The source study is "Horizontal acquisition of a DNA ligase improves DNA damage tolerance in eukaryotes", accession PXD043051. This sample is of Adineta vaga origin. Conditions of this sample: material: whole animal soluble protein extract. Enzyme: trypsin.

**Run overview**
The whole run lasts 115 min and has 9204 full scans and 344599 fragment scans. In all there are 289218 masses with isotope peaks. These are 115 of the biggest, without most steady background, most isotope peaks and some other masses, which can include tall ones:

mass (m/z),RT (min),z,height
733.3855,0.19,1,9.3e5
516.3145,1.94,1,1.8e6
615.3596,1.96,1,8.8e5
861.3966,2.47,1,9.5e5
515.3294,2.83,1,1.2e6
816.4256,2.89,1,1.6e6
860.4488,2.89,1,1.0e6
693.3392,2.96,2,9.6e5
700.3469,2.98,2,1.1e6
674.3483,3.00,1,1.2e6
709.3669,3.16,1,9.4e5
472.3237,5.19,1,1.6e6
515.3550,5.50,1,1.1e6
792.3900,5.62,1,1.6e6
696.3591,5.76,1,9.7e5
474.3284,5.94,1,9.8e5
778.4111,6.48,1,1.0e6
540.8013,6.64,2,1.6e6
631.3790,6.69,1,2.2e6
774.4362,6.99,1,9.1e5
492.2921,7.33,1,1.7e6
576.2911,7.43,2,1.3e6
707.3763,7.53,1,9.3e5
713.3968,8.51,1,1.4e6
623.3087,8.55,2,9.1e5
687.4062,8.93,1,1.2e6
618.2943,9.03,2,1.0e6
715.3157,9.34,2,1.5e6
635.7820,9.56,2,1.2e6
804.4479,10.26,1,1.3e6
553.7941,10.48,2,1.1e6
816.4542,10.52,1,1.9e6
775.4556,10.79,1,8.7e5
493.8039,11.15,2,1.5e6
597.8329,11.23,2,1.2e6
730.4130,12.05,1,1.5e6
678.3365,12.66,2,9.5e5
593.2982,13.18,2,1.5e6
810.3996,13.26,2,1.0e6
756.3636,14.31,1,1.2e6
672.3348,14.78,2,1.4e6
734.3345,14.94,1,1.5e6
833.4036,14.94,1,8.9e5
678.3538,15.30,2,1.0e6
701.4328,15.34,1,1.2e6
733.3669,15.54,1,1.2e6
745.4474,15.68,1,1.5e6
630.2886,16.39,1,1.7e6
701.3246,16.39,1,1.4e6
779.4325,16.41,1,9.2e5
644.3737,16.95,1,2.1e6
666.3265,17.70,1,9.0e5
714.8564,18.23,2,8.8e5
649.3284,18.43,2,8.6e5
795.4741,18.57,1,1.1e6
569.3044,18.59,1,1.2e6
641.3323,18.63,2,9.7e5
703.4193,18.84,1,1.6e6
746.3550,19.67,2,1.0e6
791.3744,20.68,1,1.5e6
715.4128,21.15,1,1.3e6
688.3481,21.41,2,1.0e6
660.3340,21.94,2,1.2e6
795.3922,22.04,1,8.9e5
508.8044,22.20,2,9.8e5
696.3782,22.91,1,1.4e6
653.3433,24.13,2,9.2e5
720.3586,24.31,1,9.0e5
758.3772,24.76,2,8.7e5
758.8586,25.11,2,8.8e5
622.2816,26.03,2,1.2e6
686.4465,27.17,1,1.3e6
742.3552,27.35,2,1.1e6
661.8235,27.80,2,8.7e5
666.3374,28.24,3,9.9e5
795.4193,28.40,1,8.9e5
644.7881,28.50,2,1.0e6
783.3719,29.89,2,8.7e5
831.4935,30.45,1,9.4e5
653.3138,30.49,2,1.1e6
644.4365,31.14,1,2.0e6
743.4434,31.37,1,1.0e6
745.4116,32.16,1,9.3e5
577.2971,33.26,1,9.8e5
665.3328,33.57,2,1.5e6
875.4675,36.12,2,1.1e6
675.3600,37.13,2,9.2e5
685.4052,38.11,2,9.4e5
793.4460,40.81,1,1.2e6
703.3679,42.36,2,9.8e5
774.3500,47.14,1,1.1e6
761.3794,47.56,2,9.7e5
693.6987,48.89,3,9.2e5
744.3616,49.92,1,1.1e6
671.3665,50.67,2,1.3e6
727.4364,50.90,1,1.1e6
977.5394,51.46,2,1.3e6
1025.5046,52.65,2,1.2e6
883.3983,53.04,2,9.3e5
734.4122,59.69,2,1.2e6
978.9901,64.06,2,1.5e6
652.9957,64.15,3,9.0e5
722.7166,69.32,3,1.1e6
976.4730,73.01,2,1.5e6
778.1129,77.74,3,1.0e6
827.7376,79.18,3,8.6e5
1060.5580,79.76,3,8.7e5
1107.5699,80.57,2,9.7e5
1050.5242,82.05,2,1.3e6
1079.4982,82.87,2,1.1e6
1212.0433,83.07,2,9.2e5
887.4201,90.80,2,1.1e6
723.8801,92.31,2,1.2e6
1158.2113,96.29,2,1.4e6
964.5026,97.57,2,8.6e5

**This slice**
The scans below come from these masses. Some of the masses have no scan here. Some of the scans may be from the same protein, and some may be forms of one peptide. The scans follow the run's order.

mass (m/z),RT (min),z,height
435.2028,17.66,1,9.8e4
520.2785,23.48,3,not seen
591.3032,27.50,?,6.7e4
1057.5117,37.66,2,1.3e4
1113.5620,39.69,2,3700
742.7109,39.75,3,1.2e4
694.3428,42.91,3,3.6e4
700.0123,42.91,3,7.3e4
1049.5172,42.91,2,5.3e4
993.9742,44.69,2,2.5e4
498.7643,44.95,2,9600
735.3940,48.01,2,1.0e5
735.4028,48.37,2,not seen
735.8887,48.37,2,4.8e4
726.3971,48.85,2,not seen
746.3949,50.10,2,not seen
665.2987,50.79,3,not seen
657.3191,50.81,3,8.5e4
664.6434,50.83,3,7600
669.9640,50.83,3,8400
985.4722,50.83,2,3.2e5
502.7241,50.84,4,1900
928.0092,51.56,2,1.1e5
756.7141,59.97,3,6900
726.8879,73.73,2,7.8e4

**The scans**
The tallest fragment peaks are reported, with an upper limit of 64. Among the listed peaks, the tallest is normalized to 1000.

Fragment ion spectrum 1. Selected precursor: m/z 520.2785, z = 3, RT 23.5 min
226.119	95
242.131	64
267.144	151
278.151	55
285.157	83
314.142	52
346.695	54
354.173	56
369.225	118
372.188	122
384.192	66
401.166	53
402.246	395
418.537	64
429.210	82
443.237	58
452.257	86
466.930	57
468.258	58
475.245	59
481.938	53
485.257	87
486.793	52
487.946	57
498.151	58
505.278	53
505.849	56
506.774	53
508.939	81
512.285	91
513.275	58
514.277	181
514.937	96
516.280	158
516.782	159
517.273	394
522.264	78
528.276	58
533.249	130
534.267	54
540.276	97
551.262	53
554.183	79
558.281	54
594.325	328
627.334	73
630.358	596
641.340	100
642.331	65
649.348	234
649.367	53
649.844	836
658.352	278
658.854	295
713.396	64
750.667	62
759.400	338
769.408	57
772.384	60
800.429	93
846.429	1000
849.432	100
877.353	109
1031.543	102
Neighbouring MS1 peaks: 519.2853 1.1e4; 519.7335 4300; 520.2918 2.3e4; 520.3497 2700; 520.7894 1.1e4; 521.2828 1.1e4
Proposed peptide: DKQGVK(+57.02)SELDNLR
Match probability: 0.90
Alternatives: none
Explained peaks:
ion	m/z
y3	402.246
y4	517.273
y5	630.358
y6	759.400
y7	846.429
y8	1031.543
y8 2+	516.280
y10 2+	594.325
y11 2+	658.352
y12 3+	481.938
b3	372.188
b4	429.210
b5	528.276
b6	713.396
b7	800.429
y11-H2O 2+	649.348
y11-NH3 2+	649.844
b2-H2O	226.119
b3-H2O	354.173
precursor-H2O 3+	514.277
int(QGV)	285.157
y8 2+ isotope	516.782
y11 2+ isotope	658.854

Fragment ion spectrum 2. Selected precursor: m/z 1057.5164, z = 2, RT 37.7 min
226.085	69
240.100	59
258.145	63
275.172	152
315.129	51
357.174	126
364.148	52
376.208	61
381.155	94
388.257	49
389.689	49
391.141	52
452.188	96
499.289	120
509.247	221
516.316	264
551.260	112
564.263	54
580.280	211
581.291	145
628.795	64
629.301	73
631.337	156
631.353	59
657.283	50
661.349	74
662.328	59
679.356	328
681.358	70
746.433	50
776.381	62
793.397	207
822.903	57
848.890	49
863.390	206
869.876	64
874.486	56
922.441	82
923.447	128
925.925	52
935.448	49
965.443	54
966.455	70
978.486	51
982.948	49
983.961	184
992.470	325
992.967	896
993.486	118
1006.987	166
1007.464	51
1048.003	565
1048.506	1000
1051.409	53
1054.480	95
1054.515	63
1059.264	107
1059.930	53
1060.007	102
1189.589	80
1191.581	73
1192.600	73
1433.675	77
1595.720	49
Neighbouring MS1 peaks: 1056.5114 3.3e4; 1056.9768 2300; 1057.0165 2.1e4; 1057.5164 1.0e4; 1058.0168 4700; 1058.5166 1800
Proposed peptide: KHQDAVTEM(+15.99)GEQIDQLQK
Match probability: 0.90
Alternatives: none
Explained peaks:
ion	m/z
y2	275.172
y3	388.257
y4	516.316
y5	631.337
b4	509.247
b5	580.280
b6	679.356
y2-NH3	258.145
y4-NH3	499.289
b3-H2O	376.208
b6-H2O	661.349
b6-NH3	662.328
precursor-H2O 2+	1048.506
int(QDA)	315.129
int(HQD)	381.155
int(HQDA)	452.188

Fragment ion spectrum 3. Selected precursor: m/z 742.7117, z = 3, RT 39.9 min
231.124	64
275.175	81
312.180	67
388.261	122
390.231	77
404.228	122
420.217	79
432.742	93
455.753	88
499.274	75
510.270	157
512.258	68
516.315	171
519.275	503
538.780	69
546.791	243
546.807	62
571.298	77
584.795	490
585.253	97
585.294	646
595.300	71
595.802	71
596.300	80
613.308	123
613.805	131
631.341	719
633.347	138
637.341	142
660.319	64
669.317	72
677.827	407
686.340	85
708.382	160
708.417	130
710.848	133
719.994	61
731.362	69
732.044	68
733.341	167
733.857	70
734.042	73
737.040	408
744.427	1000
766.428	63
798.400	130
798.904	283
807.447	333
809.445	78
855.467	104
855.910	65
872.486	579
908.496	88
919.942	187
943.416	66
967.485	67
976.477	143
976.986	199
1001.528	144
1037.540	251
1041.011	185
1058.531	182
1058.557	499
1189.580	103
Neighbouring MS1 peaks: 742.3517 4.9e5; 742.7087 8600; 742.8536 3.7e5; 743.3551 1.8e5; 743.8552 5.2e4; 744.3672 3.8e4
Compared with scan 2, this peptide measures about 112.10 Da heavier. Shared peaks include scan 2's y2, y3, y4 and y5.
Proposed peptide: KKHQDAVTEMGEQIDQLQK
Match probability: 0.99
Alternatives: none
Explained peaks:
ion	m/z
y2	275.175
y3	388.261
y4	516.315
y5	631.341
y6	744.427
y7	872.486
y8	1001.528
y9	1058.557
y10	1189.580
y10 2+	595.300
b5	637.341
b6	708.382
b7	807.447
b7 2+	404.228
b8	908.496
b9	1037.540
b9 2+	519.275
b10 2+	584.795
b11 2+	613.308
b12 2+	677.827
b14 2+	798.400
b15 2+	855.910
b16 2+	919.942
b17 2+	976.477
y7-NH3	855.467
y18-NH3 2+	1041.011
b9-H2O 2+	510.270
b12-NH3 2+	669.317
b13-NH3 2+	733.341
b17-H2O 2+	967.485
precursor-NH3 3+	737.040
b10 2+ isotope	585.294
y10 2+ isotope	595.802
y10 2+ 2nd isotope	596.300
b11 2+ isotope	613.805
b17 2+ isotope	976.986

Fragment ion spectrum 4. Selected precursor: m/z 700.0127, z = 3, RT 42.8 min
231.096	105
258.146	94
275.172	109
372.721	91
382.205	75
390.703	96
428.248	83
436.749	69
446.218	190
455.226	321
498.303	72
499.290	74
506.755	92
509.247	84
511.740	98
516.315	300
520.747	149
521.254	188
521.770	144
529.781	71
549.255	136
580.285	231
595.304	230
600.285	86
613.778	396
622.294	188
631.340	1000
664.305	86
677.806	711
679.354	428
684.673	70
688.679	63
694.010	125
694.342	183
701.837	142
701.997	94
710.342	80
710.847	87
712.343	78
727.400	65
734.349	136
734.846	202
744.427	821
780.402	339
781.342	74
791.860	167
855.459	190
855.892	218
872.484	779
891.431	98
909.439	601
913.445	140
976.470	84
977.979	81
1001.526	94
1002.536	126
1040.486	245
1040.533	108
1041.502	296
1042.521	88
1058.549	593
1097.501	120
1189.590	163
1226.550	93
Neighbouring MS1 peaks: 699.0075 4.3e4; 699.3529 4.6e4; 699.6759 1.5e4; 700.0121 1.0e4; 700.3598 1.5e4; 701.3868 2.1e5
Compared with scan 2, the neutral mass is about 16.00 Da lighter. The peaks in common include that scan's b4, b5, b6, y2, y4 and y5.
Proposed peptide: KHQDAVTEMGEQIDQLQK
Match probability: 0.99
Alternatives: none
Explained peaks:
ion	m/z
y2	275.172
y4	516.315
y5	631.340
y6	744.427
y6 2+	372.721
y7	872.484
y7 2+	436.749
y8	1001.526
y9	1058.549
y9 2+	529.781
y10	1189.590
y10 2+	595.304
y12 2+	710.342
b4	509.247
b5	580.285
b6	679.354
b7	780.402
b7 2+	390.703
b8	909.439
b8 2+	455.226
b9	1040.486
b9 2+	520.747
b10	1097.501
b10 2+	549.255
b11	1226.550
b11 2+	613.778
b12 2+	677.806
b13 2+	734.349
b14 2+	791.860
b15 2+	855.892
b17 2+	976.470
y2-NH3	258.146
y4-H2O	498.303
y4-NH3	499.290
y6-NH3	727.400
y7-NH3	855.459
y9-H2O	1040.533
y12-NH3 2+	701.837
b8-H2O	891.431
b8-H2O 2+	446.218
b9-H2O 2+	511.740
precursor-H2O 3+	694.010
precursor-NH3 3+	694.342
int(TE)	231.096
y12 2+ isotope	710.847
b13 2+ isotope	734.846

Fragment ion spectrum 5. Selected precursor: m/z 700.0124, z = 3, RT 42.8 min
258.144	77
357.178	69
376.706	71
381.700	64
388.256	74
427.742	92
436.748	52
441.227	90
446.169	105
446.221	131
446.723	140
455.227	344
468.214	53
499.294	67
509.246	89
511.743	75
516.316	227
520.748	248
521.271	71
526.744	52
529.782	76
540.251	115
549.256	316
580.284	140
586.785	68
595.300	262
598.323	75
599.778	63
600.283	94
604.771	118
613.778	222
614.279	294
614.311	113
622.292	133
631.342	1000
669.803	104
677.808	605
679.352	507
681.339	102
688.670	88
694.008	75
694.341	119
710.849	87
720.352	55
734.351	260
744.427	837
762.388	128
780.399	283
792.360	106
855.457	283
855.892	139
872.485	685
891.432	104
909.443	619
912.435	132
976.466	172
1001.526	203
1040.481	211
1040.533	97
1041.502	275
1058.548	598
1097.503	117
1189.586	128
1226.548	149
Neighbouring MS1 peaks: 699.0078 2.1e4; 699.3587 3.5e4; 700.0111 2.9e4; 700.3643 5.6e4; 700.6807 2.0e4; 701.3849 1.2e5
The same precursor as scan 4 and at about the same time. Shared peaks include that scan's y6, y7, y7 2+, y8, y9, y9 2+, y10 and y10 2+.
Proposed peptide: KHQDAVTEMGEQIDQLQK
Match probability: 0.99
Alternatives: none
Explained peaks:
ion	m/z
y3	388.256
y4	516.316
y5	631.342
y6	744.427
y7	872.485
y7 2+	436.748
y8	1001.526
y9	1058.548
y9 2+	529.782
y10	1189.586
y10 2+	595.300
b4	509.246
b5	580.284
b6	679.352
b7	780.399
b8	909.443
b8 2+	455.227
b9	1040.481
b9 2+	520.748
b10	1097.503
b10 2+	549.256
b11	1226.548
b11 2+	613.778
b12 2+	677.808
b13 2+	734.351
b15 2+	855.892
b16 2+	912.435
b17 2+	976.466
y2-NH3	258.144
y4-NH3	499.294
y5-NH3	614.311
y7-NH3	855.457
y7-H2O 2+	427.742
y9-H2O	1040.533
y9-NH3 2+	521.271
y10-NH3 2+	586.785
b7-H2O	762.388
b7-H2O 2+	381.700
b8-H2O	891.432
b8-H2O 2+	446.221
b9-H2O 2+	511.743
b10-H2O 2+	540.251
b11-H2O 2+	604.771
precursor-H2O 3+	694.008
precursor-NH3 3+	694.341
int(QID)	357.178
int(MGEQ)	446.169
b8-H2O 2+ isotope	446.723
b11 2+ isotope	614.279

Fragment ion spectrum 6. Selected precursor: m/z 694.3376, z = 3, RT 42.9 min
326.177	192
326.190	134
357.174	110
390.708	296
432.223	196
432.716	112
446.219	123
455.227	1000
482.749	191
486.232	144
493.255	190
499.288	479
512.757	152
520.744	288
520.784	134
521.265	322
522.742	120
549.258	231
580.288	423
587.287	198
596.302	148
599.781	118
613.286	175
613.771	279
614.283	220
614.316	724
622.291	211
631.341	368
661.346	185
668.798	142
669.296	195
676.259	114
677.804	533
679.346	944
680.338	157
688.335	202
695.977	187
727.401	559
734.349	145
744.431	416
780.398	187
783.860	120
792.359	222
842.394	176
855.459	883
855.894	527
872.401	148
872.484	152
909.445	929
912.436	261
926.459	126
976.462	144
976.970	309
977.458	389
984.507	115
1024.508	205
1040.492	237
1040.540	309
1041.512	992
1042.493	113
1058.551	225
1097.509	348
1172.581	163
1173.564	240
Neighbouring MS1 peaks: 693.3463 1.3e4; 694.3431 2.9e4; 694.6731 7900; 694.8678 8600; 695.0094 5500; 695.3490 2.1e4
Relative to scan 5, the neutral mass is about 17.02 Da lighter. Shared peaks include scan 5's b9 2+, b10, b10 2+, b11 2+, b12 2+, b13 2+, b15 2+ and b16 2+. Shifted by that mass: scan 5's y4 to 499.288, y5 to 614.316, y6 to 727.401, y7 to 855.459, y8 to 984.507.
Proposed peptide: KHQDAVTEMGEQIDQLQ(-17.03)K
Match probability: 0.70
Alternatives: another sequence or form, 0.30
Explained peaks:
ion	m/z
y4	499.288
y5	614.316
y6	727.401
y7	855.459
y8	984.507
y9	1041.512
y9 2+	521.265
y10	1172.581
y17 2+	976.970
b5	580.288
b6	679.346
b7	780.398
b7 2+	390.708
b8	909.445
b8 2+	455.227
b9	1040.492
b9 2+	520.744
b10	1097.509
b10 2+	549.258
b11 2+	613.771
b12 2+	677.804
b13 2+	734.349
b15 2+	855.894
b16 2+	912.436
y5-H2O	596.302
y9-NH3	1024.508
y9-NH3 2+	512.757
b6-H2O	661.346
b8-H2O 2+	446.219
b12-H2O 2+	668.798
b12-NH3 2+	669.296
precursor-H2O 3+	688.335

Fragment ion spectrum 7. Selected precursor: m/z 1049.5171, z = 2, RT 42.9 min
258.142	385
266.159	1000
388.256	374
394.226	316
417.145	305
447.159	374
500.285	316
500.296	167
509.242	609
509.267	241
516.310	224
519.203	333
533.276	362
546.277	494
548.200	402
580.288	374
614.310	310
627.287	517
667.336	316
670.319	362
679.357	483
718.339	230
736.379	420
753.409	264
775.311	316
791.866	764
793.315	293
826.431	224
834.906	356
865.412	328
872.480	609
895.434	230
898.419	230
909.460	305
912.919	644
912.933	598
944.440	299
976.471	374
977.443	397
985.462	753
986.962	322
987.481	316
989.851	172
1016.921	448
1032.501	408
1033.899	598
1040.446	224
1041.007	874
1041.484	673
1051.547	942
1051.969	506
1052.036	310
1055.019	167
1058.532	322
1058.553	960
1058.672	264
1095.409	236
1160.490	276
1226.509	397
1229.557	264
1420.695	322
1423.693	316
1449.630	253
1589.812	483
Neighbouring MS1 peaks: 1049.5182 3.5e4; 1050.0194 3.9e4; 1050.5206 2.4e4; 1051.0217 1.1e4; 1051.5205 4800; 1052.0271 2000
The same neutral mass as scan 4, in a different charge state and at about the same time. Shared peaks include scan 4's b4, b5, b6, b14 2+, b17 2+, y4, y7 and y9.
Proposed peptide: KHQDAVTEMGEQIDQLQK
Match probability: 0.99
Alternatives: none
Explained peaks:
ion	m/z
y3	388.256
y4	516.310
y7	872.480
y9	1058.553
y14	1589.812
y17 2+	985.462
b2	266.159
b3	394.226
b4	509.242
b5	580.288
b6	679.357
b8	909.460
b14 2+	791.866
b17 2+	976.471
y2-NH3	258.142
y5-NH3	614.310
precursor-NH3 2+	1041.007
int(EMGE)	447.159

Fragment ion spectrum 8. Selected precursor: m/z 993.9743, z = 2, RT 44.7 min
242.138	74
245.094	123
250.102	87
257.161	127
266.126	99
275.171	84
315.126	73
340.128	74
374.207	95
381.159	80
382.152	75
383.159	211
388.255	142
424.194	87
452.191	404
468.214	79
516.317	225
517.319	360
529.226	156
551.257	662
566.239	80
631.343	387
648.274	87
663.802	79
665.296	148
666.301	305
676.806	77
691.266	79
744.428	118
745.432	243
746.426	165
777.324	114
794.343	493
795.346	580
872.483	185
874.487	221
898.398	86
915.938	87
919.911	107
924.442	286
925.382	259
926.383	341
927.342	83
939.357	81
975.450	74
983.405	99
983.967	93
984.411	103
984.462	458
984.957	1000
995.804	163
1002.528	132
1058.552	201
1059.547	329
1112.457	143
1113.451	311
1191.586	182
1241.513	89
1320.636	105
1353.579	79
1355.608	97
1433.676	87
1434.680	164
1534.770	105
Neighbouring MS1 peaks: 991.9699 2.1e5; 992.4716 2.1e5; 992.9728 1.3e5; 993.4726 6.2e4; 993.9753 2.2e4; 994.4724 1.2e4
Proposed peptide: HQDAVTEM(+15.99)GEQIDQLQK as its M+1 isotope
Match probability: 0.99
Alternatives: none
Explained peaks:
ion	m/z
y2	275.171
y3	388.255
y4	516.317
y5	631.343
y6	744.428
y7	872.483
y9	1058.552
y13	1534.770
b2	266.126
b3	381.159
b4	452.191
b5	551.257
b12	1355.608
y2-H2O	257.161
y16-H2O 2+	915.938
a4	424.194
precursor-H2O 2+	984.462
precursor-NH3 2+	984.957
y4 isotope	517.319
y6 isotope	745.432
y9 isotope	1059.547

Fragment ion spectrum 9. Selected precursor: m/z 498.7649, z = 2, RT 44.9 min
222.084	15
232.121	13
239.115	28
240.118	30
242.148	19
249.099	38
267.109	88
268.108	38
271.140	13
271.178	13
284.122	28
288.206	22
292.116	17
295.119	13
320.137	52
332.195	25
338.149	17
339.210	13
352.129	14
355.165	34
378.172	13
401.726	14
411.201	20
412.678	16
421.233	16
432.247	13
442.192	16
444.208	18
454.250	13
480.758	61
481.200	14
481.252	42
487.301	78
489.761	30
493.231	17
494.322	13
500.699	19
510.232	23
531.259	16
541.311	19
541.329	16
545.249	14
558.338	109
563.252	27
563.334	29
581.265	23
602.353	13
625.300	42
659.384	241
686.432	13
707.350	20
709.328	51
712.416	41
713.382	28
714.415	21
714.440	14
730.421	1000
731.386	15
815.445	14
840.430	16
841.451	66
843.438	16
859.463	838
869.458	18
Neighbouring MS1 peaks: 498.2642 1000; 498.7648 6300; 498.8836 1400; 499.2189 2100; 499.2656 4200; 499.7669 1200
Proposed peptide: HEATAAQLR
Match probability: 0.99
Alternatives: none
Explained peaks:
ion	m/z
y2	288.206
y4	487.301
y5	558.338
y6	659.384
y7	730.421
y8	859.463
b2	267.109
b3	338.149
b5	510.232
b6	581.265
b7	709.328
b7 2+	355.165
y2-NH3	271.178
y5-NH3	541.311
y7-H2O	712.416
y8-H2O	841.451
y8-H2O 2+	421.233
b2-H2O	249.099
b3-H2O	320.137
b6-H2O	563.252
a2	239.115
precursor-H2O 2+	489.761
int(QL)	242.148
int(AAQ)	271.140

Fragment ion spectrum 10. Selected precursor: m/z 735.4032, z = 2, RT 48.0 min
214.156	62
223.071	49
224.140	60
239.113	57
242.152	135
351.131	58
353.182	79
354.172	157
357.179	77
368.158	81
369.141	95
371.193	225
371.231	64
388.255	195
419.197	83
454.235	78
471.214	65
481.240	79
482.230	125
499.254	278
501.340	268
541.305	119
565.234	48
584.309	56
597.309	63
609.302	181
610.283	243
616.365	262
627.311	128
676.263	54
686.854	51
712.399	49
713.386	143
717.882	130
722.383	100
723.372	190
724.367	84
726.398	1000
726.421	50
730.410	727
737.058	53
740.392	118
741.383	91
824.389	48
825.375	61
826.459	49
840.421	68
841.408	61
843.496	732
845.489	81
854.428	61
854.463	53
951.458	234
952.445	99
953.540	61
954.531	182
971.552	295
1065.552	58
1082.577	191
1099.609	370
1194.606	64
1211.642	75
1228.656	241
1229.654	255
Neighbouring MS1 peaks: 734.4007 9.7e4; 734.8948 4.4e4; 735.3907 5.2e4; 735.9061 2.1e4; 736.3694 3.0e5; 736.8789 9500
Proposed peptide: QLEQQLNDLQIK
Match probability: 0.50
Alternatives: QLEQQLNDIQIK, 0.50
Mass alone cannot separate the I and L versions.
Explained peaks (first sequence):
ion	m/z
y3	388.255
y4	501.340
y5	616.365
y6	730.410
y7	843.496
y8	971.552
y9	1099.609
y10	1228.656
b2	242.152
b3	371.193
b4	499.254
b5	627.311
b6	740.392
b7	854.428
y3-NH3	371.231
y6-H2O	712.399
y6-NH3	713.386
y7-NH3	826.459
y8-H2O	953.540
y8-NH3	954.531
y9-NH3	1082.577
y9-H2O 2+	541.305
y10-NH3	1211.642
b2-H2O	224.140
b3-H2O	353.182
b3-NH3	354.172
b4-H2O	481.240
b4-NH3	482.230
b5-H2O	609.302
b5-NH3	610.283
b6-H2O	722.383
b6-NH3	723.372
b8-H2O	951.458
b8-NH3	952.445
a2	214.156
precursor-H2O 2+	726.398
int(DLQ)	357.179
y10 isotope	1229.654

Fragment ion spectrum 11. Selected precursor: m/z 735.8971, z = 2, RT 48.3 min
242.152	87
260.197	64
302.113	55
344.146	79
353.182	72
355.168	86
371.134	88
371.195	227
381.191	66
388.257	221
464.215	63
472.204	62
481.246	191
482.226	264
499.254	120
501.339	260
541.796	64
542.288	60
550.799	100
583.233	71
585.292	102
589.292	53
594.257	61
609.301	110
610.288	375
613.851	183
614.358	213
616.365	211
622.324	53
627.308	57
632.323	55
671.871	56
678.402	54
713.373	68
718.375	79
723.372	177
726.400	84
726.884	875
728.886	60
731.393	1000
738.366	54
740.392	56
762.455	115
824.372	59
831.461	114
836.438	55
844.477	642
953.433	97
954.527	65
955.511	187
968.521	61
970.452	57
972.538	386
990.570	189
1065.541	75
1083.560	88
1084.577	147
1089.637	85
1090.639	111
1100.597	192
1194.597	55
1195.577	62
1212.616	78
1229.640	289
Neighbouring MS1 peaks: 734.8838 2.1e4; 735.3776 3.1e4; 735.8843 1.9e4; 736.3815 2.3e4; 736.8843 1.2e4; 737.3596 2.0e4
Proposed peptide: QLEQQLN(+0.98)DLQIK
Match probability: 0.50
Alternatives: QLEQQLN(+0.98)DIQIK, 0.50
Mass alone cannot separate the I and L versions.
Explained peaks (first sequence):
ion	m/z
y2	260.197
y3	388.257
y4	501.339
y5	616.365
y6	731.393
y7	844.477
y8	972.538
y9	1100.597
y9 2+	550.799
y10	1229.640
y11 2+	671.871
b2	242.152
b3	371.195
b4	499.254
b5	627.308
b6	740.392
b8	970.452
y6-H2O	713.373
y8-H2O	954.527
y8-NH3	955.511
y9-NH3	1083.560
y9-H2O 2+	541.796
y9-NH3 2+	542.288
y10-NH3	1212.616
b3-H2O	353.182
b4-H2O	481.246
b4-NH3	482.226
b5-H2O	609.301
b5-NH3	610.288
b6-NH3	723.372
b8-NH3	953.433
b9-H2O	1065.541
precursor-H2O 2+	726.884
int(LN(+0.98)D)	344.146
int(QLN(+0.98)D)	472.204

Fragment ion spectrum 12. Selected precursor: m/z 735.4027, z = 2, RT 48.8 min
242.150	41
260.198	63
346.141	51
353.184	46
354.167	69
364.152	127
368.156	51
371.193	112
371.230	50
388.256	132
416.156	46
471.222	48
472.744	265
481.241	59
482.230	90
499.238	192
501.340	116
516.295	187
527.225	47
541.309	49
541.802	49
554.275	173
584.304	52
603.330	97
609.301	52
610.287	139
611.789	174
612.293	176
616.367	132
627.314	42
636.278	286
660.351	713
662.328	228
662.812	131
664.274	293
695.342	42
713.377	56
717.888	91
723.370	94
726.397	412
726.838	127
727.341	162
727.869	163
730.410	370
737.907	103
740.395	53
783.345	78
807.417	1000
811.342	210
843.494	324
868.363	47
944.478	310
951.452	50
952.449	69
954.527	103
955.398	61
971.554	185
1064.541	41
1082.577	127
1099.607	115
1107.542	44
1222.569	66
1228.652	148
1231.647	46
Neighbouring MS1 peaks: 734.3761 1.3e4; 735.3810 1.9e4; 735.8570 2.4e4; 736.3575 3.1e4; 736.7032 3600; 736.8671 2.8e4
Proposed peptide: QLEQQLNDLQIK
Match probability: 0.50
Alternatives: QLEQQLNDIQIK, 0.50
Mass alone cannot separate the I and L versions.
Explained peaks (first sequence):
ion	m/z
y2	260.198
y3	388.256
y4	501.340
y5	616.367
y6	730.410
y7	843.494
y8	971.554
y9	1099.607
y10	1228.652
b2	242.150
b3	371.193
b5	627.314
b6	740.395
y3-NH3	371.230
y6-NH3	713.377
y8-NH3	954.527
y9-NH3	1082.577
y9-H2O 2+	541.309
b3-H2O	353.184
b3-NH3	354.167
b4-H2O	481.241
b4-NH3	482.230
b5-H2O	609.301
b5-NH3	610.287
b6-NH3	723.370
b8-H2O	951.452
b9-H2O	1064.541
precursor-H2O 2+	726.397
int(QLND)	471.222

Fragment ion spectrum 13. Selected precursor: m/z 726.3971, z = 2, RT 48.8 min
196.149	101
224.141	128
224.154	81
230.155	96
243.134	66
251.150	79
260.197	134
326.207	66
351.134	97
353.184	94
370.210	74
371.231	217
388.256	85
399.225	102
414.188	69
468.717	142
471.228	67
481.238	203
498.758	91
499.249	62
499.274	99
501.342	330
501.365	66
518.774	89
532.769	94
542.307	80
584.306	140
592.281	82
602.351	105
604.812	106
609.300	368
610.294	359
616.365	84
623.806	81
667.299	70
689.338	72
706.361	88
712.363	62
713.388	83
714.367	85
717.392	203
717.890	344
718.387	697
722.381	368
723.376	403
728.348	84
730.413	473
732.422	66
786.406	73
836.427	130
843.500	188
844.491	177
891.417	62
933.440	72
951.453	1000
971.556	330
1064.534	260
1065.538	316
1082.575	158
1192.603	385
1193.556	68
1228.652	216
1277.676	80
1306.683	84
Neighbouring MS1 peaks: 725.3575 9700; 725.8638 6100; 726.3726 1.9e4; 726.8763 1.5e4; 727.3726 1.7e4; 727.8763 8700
Proposed peptide: QLE(-18.01)QQLNDLQIK
Match probability: 0.25
Alternatives: QLE(-18.01)QQLNDIQIK, 0.25; another sequence or form, 0.50
Mass alone cannot separate the I and L versions.
Explained peaks (first sequence):
ion	m/z
y2	260.197
y3	388.256
y4	501.342
y5	616.365
y6	730.413
y7	843.500
y8	971.556
b3	353.184
b4	481.238
b5	609.300
b6	722.381
b7	836.427
b8	951.453
b9	1064.534
b10	1192.603
y3-NH3	371.231
y6-NH3	713.388
y9-NH3	1082.575
y11-NH3	1306.683
b2-H2O	224.141
b5-NH3	592.281
b8-H2O	933.440
precursor-H2O 2+	717.392
precursor-NH3 2+	717.890
int(QQL)	370.210
b9 isotope	1065.538

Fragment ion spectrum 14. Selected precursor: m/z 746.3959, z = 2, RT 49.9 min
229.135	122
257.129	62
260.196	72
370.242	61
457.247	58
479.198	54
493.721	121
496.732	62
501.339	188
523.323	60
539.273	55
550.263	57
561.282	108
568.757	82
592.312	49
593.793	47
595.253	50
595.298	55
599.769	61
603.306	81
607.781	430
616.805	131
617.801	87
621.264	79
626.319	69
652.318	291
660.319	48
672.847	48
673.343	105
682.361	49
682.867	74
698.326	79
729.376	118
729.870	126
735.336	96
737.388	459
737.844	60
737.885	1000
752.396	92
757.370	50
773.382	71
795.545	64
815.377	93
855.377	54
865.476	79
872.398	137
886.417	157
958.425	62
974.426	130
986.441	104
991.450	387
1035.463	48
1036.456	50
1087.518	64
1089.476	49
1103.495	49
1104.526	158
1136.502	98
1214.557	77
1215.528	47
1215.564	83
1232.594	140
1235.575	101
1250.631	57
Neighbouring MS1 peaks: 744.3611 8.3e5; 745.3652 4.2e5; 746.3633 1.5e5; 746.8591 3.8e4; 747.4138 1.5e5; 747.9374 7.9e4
Proposed peptide: QLEQQLNDLQIK plus a sodium ion in place of a proton (+21.982 Da), site not determined
Match probability: 0.45
Alternatives: QLEQQLNDIQIK with a sodium ion in place of a proton (+21.982 Da); the site is not settled, 0.45
Mass alone cannot separate the I and L versions.
Explained peaks (first sequence):
ion	m/z
y2	260.196
y4	501.339
y6	752.396
y7	865.476
y10	1250.631
y11 2+	682.361
b8	991.450
b9	1104.526
b10	1232.594
y10-H2O 2+	616.805
b8-NH3	974.426
b9-NH3	1087.518
b10-H2O	1214.557
b10-NH3	1215.564
precursor-H2O 2+	737.388
precursor-NH3 2+	737.885
y11 2+ isotope	682.867

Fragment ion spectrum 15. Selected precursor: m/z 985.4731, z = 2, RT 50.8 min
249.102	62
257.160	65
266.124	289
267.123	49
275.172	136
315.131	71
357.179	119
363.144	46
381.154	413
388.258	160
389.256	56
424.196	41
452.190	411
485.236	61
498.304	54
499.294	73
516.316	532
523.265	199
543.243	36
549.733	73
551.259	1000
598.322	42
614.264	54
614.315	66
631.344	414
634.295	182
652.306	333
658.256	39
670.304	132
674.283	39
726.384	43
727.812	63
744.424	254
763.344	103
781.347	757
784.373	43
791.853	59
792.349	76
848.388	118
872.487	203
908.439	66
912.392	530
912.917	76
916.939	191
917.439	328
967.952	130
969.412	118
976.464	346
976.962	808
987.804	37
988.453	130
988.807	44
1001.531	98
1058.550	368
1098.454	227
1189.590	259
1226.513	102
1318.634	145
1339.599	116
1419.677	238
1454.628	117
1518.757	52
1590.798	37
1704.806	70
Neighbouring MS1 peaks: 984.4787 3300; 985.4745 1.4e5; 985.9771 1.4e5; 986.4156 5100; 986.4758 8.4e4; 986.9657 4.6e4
Against scan 5, the neutral mass is about 128.08 Da lighter. The peaks in common include scan 5's y3, y4, y5, y6, y7, y8, y9 and y10. Shifted by that mass: scan 5's b4 to 381.154 (b3 here), b5 to 452.190 (b4 here), b6 to 551.259 (b5 here), b7 to 652.306 (b6 here), b8 to 781.347 (b7 here).
Proposed peptide: HQDAVTEMGEQIDQLQK
Match probability: 0.99
Alternatives: none
Explained peaks:
ion	m/z
y2	275.172
y3	388.258
y4	516.316
y5	631.344
y6	744.424
y7	872.487
y8	1001.531
y9	1058.550
y10	1189.590
y11	1318.634
y12	1419.677
y13	1518.757
y15	1704.806
y16 2+	916.939
b2	266.124
b3	381.154
b4	452.190
b5	551.259
b6	652.306
b7	781.347
b8	912.392
b9	969.412
b10	1098.454
b10 2+	549.733
b11	1226.513
b12	1339.599
b12 2+	670.304
b13	1454.628
b13 2+	727.812
b14 2+	791.853
b15 2+	848.388
y2-H2O	257.160
y4-H2O	498.304
y4-NH3	499.294
y5-NH3	614.315
y16-NH3 2+	908.439
b2-NH3	249.102
b3-H2O	363.144
b6-H2O	634.295
b7-H2O	763.344
a4	424.196
a5	523.265
precursor-H2O 2+	976.464
precursor-NH3 2+	976.962
int(QDA)	315.131
int(QID)	357.179
int(QIDQ)	485.236
b14 2+ isotope	792.349
y16 2+ isotope	917.439

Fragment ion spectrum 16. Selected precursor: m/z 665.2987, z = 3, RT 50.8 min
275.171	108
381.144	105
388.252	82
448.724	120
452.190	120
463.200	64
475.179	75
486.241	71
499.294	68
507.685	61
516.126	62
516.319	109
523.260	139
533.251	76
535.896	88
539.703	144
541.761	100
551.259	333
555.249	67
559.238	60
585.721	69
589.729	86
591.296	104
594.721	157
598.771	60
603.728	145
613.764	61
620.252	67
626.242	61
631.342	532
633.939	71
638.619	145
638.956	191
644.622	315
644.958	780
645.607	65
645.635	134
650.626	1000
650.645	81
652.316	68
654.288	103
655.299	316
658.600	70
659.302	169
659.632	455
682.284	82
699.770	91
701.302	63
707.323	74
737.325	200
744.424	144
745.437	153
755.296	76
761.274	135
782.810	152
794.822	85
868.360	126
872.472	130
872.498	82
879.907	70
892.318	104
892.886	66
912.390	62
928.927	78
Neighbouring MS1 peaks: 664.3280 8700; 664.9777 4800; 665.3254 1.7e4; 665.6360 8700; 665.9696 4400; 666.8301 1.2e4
Against scan 15, this peptide measures about 23.94 Da heavier. The peaks in common include scan 15's b6, b8, y2, y3, y4, y5, y6 and y7. Shifted by that mass, divided by the ion's charge: that scan's b12 2+ to 682.284, y16 2+ to 928.927.
Proposed peptide: HQDAVTEMGEQIDQLQK, carrying an aluminium ion in place of three protons (+23.958 Da) at an undetermined site
Match probability: 0.90
Alternatives: none
Explained peaks:
ion	m/z
y2	275.171
y3	388.252
y4	516.319
y5	631.342
y6	744.424
y7	872.472
y9 2+	541.761
y16 2+	928.927
b3	381.144
b4	452.190
b5	551.259
b6	652.316
b8	912.390
b12 2+	682.284
y4-NH3	499.294
y10-NH3 2+	598.771
b5-H2O	533.251
b14-H2O 2+	794.822
a5	523.260
precursor-H2O 3+	659.302
precursor-NH3 3+	659.632

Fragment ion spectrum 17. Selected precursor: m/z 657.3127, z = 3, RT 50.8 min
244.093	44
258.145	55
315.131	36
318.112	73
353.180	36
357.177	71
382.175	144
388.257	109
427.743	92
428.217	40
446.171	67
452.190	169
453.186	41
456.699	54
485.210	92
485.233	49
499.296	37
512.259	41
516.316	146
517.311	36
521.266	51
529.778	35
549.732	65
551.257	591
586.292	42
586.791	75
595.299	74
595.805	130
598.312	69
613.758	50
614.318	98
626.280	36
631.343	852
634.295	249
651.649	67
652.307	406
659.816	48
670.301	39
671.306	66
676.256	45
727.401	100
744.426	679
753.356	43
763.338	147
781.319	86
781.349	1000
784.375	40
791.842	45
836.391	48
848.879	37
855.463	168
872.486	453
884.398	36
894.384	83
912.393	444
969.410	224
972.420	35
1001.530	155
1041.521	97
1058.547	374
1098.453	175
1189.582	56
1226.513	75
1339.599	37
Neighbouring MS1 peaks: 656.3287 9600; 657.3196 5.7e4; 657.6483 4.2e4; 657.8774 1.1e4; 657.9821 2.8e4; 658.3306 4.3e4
Same neutral mass as scan 15, in a different charge state and at about the same time. Recurring here: scan 15's y3, y4, y5, y6, y7, y8, y9 and y10.
Proposed peptide: HQDAVTEMGEQIDQLQK
Match probability: 0.99
Alternatives: none
Explained peaks:
ion	m/z
y3	388.257
y4	516.316
y5	631.343
y6	744.426
y7	872.486
y8	1001.530
y9	1058.547
y9 2+	529.778
y10	1189.582
y10 2+	595.299
y11 2+	659.816
b4	452.190
b5	551.257
b6	652.307
b7	781.349
b8	912.393
b8 2+	456.699
b9	969.410
b9 2+	485.210
b10	1098.453
b10 2+	549.732
b11	1226.513
b11 2+	613.758
b12	1339.599
b12 2+	670.301
b14 2+	791.842
y2-NH3	258.145
y5-NH3	614.318
y6-NH3	727.401
y7-NH3	855.463
y7-H2O 2+	427.743
y9-NH3	1041.521
y9-NH3 2+	521.266
y10-H2O 2+	586.292
y10-NH3 2+	586.791
b6-H2O	634.295
b7-H2O	763.338
b7-H2O 2+	382.175
b8-H2O	894.384
a7	753.356
a8	884.398
int(QD)	244.093
int(QDA)	315.131
int(EMG)	318.112
int(QID)	357.177
int(GEQI)	428.217
int(MGEQ)	446.171
int(QIDQ)	485.233

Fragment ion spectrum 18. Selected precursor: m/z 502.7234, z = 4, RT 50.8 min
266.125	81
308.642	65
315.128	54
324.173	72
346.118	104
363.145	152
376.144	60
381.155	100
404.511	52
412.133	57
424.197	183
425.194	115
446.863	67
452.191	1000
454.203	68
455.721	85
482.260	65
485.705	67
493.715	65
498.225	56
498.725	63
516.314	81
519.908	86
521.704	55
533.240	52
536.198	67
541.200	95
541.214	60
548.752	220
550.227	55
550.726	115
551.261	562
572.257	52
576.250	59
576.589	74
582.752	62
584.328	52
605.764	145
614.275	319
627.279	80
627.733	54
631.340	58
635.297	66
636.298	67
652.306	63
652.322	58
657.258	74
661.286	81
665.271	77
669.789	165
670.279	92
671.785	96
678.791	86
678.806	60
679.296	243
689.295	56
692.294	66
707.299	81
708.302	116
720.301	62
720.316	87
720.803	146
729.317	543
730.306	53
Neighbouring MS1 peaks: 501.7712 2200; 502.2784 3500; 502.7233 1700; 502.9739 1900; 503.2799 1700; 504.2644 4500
Against scan 15, the neutral mass is about 37.93 Da heavier. The peaks in common include that scan's b2, b3, b4, b5, b6 and y4.
Proposed peptide: HQDAVTEMGEQIDQLQK plus a calcium ion in place of two protons (+37.947 Da), site not determined
Match probability: 0.90
Alternatives: none
Explained peaks:
ion	m/z
y4	516.314
y7 2+	455.721
y9 2+	548.752
y10 2+	614.275
y11 2+	678.791
y12 2+	729.317
b2	266.125
b3	381.155
b4	452.191
b5	551.261
b6	652.306
y10-NH3 2+	605.764
y11-H2O 2+	669.789
y11-NH3 2+	670.279
y12-H2O 2+	720.316
y12-NH3 2+	720.803
b3-H2O	363.145
b5-H2O	533.240
b10-NH3 2+	541.214
b12-H2O 2+	661.286
a4	424.197
precursor-H2O 4+	498.225

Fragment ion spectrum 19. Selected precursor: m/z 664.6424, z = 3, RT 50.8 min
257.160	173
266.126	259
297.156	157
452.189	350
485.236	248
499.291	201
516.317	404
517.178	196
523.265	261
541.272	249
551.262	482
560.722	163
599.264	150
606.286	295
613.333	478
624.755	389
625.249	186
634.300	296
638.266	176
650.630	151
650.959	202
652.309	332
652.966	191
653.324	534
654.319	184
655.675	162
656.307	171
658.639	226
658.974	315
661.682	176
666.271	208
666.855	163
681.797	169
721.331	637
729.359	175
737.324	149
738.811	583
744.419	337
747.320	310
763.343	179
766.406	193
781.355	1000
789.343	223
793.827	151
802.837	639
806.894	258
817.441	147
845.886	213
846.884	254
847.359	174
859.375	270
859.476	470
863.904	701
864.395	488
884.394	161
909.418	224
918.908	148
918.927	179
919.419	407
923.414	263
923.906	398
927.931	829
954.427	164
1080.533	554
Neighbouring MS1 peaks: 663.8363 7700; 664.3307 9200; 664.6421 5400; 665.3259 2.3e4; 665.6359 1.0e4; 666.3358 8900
Relative to scan 15, this peptide measures about 21.97 Da heavier. Recurring here: scan 15's b2, b4, b5, b6, b7, y4 and y6. Moved by the same mass, divided by the ion's charge: that scan's b10 2+ to 560.722, b13 2+ to 738.811, b14 2+ to 802.837, b15 2+ to 859.375, y9 to 1080.533.
Proposed peptide: HQDAVTEMGEQIDQLQK plus a sodium ion in place of a proton (+21.982 Da), site not determined
Match probability: 0.90
Alternatives: none
Explained peaks:
ion	m/z
y4	516.317
y6	744.419
y9	1080.533
y10 2+	606.286
y12 2+	721.331
y15 2+	863.904
y16 2+	927.931
b2	266.126
b4	452.189
b5	551.262
b6	652.309
b7	781.355
b10 2+	560.722
b11 2+	624.755
b13 2+	738.811
b14 2+	802.837
b15 2+	859.375
b16 2+	923.414
y2-H2O	257.160
y4-NH3	499.291
y5-H2O	613.333
y16-H2O 2+	918.927
y16-NH3 2+	919.419
b6-H2O	634.300
b7-H2O	763.343
b14-H2O 2+	793.827
a5	523.265
precursor-H2O 3+	658.639
precursor-NH3 3+	658.974
int(QIDQ)	485.236

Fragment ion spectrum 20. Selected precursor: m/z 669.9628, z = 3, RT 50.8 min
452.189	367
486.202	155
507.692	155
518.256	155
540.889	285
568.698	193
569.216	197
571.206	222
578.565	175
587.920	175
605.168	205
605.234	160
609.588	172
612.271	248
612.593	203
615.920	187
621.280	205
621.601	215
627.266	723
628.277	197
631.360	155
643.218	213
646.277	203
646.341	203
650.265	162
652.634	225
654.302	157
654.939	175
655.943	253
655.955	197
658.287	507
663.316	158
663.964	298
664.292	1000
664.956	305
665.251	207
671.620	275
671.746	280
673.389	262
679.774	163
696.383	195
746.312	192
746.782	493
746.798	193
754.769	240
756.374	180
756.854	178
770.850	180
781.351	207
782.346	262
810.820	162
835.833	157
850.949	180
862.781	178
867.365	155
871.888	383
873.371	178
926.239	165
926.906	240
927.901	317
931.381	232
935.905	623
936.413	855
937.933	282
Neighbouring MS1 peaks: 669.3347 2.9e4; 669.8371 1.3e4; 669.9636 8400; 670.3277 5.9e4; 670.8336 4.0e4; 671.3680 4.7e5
Compared with scan 15, this peptide measures about 37.93 Da heavier. The peaks in common include that scan's b4 and b7. Shifted by that mass, divided by the ion's charge: that scan's b10 2+ to 568.698, b13 2+ to 746.782, b14 2+ to 810.820, b15 2+ to 867.365, y16 2+ to 935.905.
Proposed peptide: HQDAVTEMGEQIDQLQK plus a calcium ion in place of two protons (+37.947 Da), site not determined
Match probability: 0.90
Alternatives: none
Explained peaks:
ion	m/z
y15 2+	871.888
y16 2+	935.905
b4	452.189
b7	781.351
b10 2+	568.698
b13 2+	746.782
b14 2+	810.820
b15 2+	867.365
b16 2+	931.381
y16-H2O 2+	926.906
precursor-H2O 3+	663.964
precursor-NH3 3+	664.292
y16 2+ isotope	936.413

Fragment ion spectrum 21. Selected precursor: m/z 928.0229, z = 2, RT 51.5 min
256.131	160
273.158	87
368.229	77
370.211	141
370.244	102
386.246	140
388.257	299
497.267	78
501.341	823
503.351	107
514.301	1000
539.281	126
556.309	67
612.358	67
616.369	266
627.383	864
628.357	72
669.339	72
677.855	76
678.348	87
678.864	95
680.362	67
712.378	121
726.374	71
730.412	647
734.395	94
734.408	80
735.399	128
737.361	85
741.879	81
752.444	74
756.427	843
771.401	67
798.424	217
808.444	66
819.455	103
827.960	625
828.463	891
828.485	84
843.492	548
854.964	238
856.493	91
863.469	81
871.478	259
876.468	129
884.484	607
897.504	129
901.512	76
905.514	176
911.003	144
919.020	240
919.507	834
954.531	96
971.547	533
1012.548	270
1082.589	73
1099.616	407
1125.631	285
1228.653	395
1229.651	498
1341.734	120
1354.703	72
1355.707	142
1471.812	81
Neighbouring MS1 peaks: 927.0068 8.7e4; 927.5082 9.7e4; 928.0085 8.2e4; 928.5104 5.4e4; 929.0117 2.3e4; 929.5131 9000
Proposed peptide: no peptide assigned

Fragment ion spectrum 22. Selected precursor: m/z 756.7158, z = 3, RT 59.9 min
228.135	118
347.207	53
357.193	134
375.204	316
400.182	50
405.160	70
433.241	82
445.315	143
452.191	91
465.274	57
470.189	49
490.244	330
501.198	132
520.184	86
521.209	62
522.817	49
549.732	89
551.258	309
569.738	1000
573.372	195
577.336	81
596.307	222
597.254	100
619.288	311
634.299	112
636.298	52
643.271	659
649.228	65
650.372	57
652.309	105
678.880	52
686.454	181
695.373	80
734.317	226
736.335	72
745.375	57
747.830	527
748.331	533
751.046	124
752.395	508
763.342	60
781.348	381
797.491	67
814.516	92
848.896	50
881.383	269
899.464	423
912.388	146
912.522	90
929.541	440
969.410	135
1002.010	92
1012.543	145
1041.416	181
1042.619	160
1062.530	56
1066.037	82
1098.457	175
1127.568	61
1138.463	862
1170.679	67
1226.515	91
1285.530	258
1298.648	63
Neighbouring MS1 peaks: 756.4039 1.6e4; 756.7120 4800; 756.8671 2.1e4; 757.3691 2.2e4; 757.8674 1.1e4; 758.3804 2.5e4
Against scan 15, this peptide measures about 298.19 Da heavier. The peaks in common include that scan's b5, b6, b7, b8, b9, b10, b10 2+ and b11. Shifted by that mass: scan 15's y2 to 573.372 (y4 here), y3 to 686.454 (y5 here), y4 to 814.516 (y6 here), y5 to 929.541 (y7 here), y6 to 1042.619 (y8 here).
Proposed peptide: HQDAVTEMGEQIDQLQK(+57.02)LK
Match probability: 0.65
Alternatives: HQDAVTEMGEQIDQLQKLK(+57.02), 0.05; another sequence or form, 0.30
Localization is not certain.
Explained peaks (first sequence):
ion	m/z
y3	445.315
y4	573.372
y5	686.454
y6	814.516
y7	929.541
y7 2+	465.274
y8	1042.619
y9	1170.679
y10 2+	650.372
y11 2+	678.880
y17 2+	1002.010
y18 2+	1066.037
b4	452.191
b5	551.258
b6	652.309
b7	781.348
b8	912.388
b9	969.410
b10	1098.457
b10 2+	549.732
b11	1226.515
y6-NH3	797.491
y7-NH3	912.522
y9-NH3 2+	577.336
b6-H2O	634.299
b7-H2O	763.342
precursor-NH3 3+	751.046

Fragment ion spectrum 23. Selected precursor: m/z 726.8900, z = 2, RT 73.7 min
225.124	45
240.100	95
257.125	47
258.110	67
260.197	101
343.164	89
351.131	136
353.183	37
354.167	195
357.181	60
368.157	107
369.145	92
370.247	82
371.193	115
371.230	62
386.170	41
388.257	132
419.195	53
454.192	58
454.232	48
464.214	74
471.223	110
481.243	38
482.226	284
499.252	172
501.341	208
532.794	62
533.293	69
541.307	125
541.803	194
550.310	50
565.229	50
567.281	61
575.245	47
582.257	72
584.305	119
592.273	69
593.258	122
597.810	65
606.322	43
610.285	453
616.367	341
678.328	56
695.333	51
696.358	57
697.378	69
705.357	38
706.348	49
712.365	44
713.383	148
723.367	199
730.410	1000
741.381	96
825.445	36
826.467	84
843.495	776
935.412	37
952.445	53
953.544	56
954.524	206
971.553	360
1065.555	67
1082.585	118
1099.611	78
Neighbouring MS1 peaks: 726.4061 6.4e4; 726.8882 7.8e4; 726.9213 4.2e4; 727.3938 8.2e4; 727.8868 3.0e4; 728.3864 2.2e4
Proposed peptide: (-17.03)-QLEQQLNDLQIK
Match probability: 0.50
Alternatives: (-17.03)-QLEQQLNDIQIK, 0.50
Mass alone cannot separate the I and L versions.
Explained peaks (first sequence):
ion	m/z
y2	260.197
y3	388.257
y4	501.341
y5	616.367
y6	730.410
y7	843.495
y8	971.553
y9	1099.611
y9 2+	550.310
b2	225.124
b3	354.167
b4	482.226
b5	610.285
b6	723.367
b8	952.445
y3-H2O	370.247
y3-NH3	371.230
y6-NH3	713.383
y7-NH3	826.467
y8-H2O	953.544
y8-NH3	954.524
y9-NH3	1082.585
y9-H2O 2+	541.307
y10-NH3 2+	606.322
b4-H2O	464.214
b5-H2O	592.273
b5-NH3	593.258
b6-H2O	705.357
b6-NH3	706.348
b8-NH3	935.412
a4	454.232
int(EQ-H2O)	240.100
int(QQ)	257.125
int(EQ)	258.110
int(LND)	343.164
int(LEQ-H2O)	353.183
int(EQQ-H2O)	368.157
int(LEQ)	371.193
int(EQQ)	386.170
int(QLND)	471.223
int(LEQQ)	499.252

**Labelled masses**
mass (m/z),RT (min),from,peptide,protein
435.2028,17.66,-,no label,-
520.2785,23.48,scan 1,DKQGVK(+57.02)SELDNLR,Myosin heavy chain (A0A814KYG7)
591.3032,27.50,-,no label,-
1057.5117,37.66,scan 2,KHQDAVTEM(+15.99)GEQIDQLQK,Myosin heavy chain (A0A814KYG7)
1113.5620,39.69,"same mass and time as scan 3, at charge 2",KKHQDAVTEMGEQIDQLQK,Myosin heavy chain (A0A814KYG7)
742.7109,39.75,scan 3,KKHQDAVTEMGEQIDQLQK,Myosin heavy chain (A0A814KYG7)
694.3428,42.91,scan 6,KHQDAVTEMGEQIDQLQ(-17.03)K (uncertain),"Myosin heavy chain (A0A814KYG7), if the peptide is right"
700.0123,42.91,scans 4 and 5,KHQDAVTEMGEQIDQLQK,Myosin heavy chain (A0A814KYG7)
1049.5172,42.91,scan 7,KHQDAVTEMGEQIDQLQK,Myosin heavy chain (A0A814KYG7)
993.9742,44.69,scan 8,HQDAVTEM(+15.99)GEQIDQLQK as its M+1 isotope,Myosin heavy chain (A0A814KYG7)
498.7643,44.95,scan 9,HEATAAQLR,Myosin heavy chain (A0A814KYG7)
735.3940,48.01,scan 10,QLEQQLNDLQIK (I or L uncertain),Myosin heavy chain (A0A814KYG7)
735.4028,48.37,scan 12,QLEQQLNDLQIK (I or L uncertain),Myosin heavy chain (A0A814KYG7)
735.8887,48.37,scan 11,QLEQQLN(+0.98)DLQIK (I or L uncertain),Myosin heavy chain (A0A814KYG7)
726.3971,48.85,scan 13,QLE(-18.01)QQLNDLQIK (only a guess),"Myosin heavy chain (A0A814KYG7), if the peptide is right"
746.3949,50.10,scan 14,QLEQQLNDLQIK + a sodium ion in place of a proton (+21.982 Da) (site open) (I or L uncertain),Myosin heavy chain (A0A814KYG7)
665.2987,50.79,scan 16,HQDAVTEMGEQIDQLQK + an aluminium ion in place of three protons (+23.958 Da) (site open),Myosin heavy chain (A0A814KYG7)
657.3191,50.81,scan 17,HQDAVTEMGEQIDQLQK,Myosin heavy chain (A0A814KYG7)
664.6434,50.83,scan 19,"HQDAVTEMGEQIDQLQK plus a sodium ion in place of a proton (+21.982 Da), site not determined",Myosin heavy chain (A0A814KYG7)
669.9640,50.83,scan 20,HQDAVTEMGEQIDQLQK with a calcium ion in place of two protons (+37.947 Da); the site is not settled,Myosin heavy chain (A0A814KYG7)
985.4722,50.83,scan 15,HQDAVTEMGEQIDQLQK,Myosin heavy chain (A0A814KYG7)
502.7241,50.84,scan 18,HQDAVTEMGEQIDQLQK with a calcium ion in place of two protons (+37.947 Da); the site is not settled,Myosin heavy chain (A0A814KYG7)
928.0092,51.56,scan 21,no label,-
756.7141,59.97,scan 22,HQDAVTEMGEQIDQLQK(+57.02)LK (uncertain),"Myosin heavy chain (A0A814KYG7), if the peptide is right"
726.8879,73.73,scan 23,(-17.03)-QLEQQLNDLQIK (I or L uncertain),Myosin heavy chain (A0A814KYG7)

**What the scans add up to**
- Scans 1, 2, 3, 4, 5, 7, 8, 9, 10, 11, 12, 14, 15, 16, 17, 18, 19, 20 and 23: 6 peptides of Myosin heavy chain (EDS130_LOCUS17796, A0A814KYG7, Adineta ricciae). These scans cover residues 1191-1218, 1226-1238 and 1257-1268 of its 2309 residues. Scans 6, 13 and 22 may belong here too.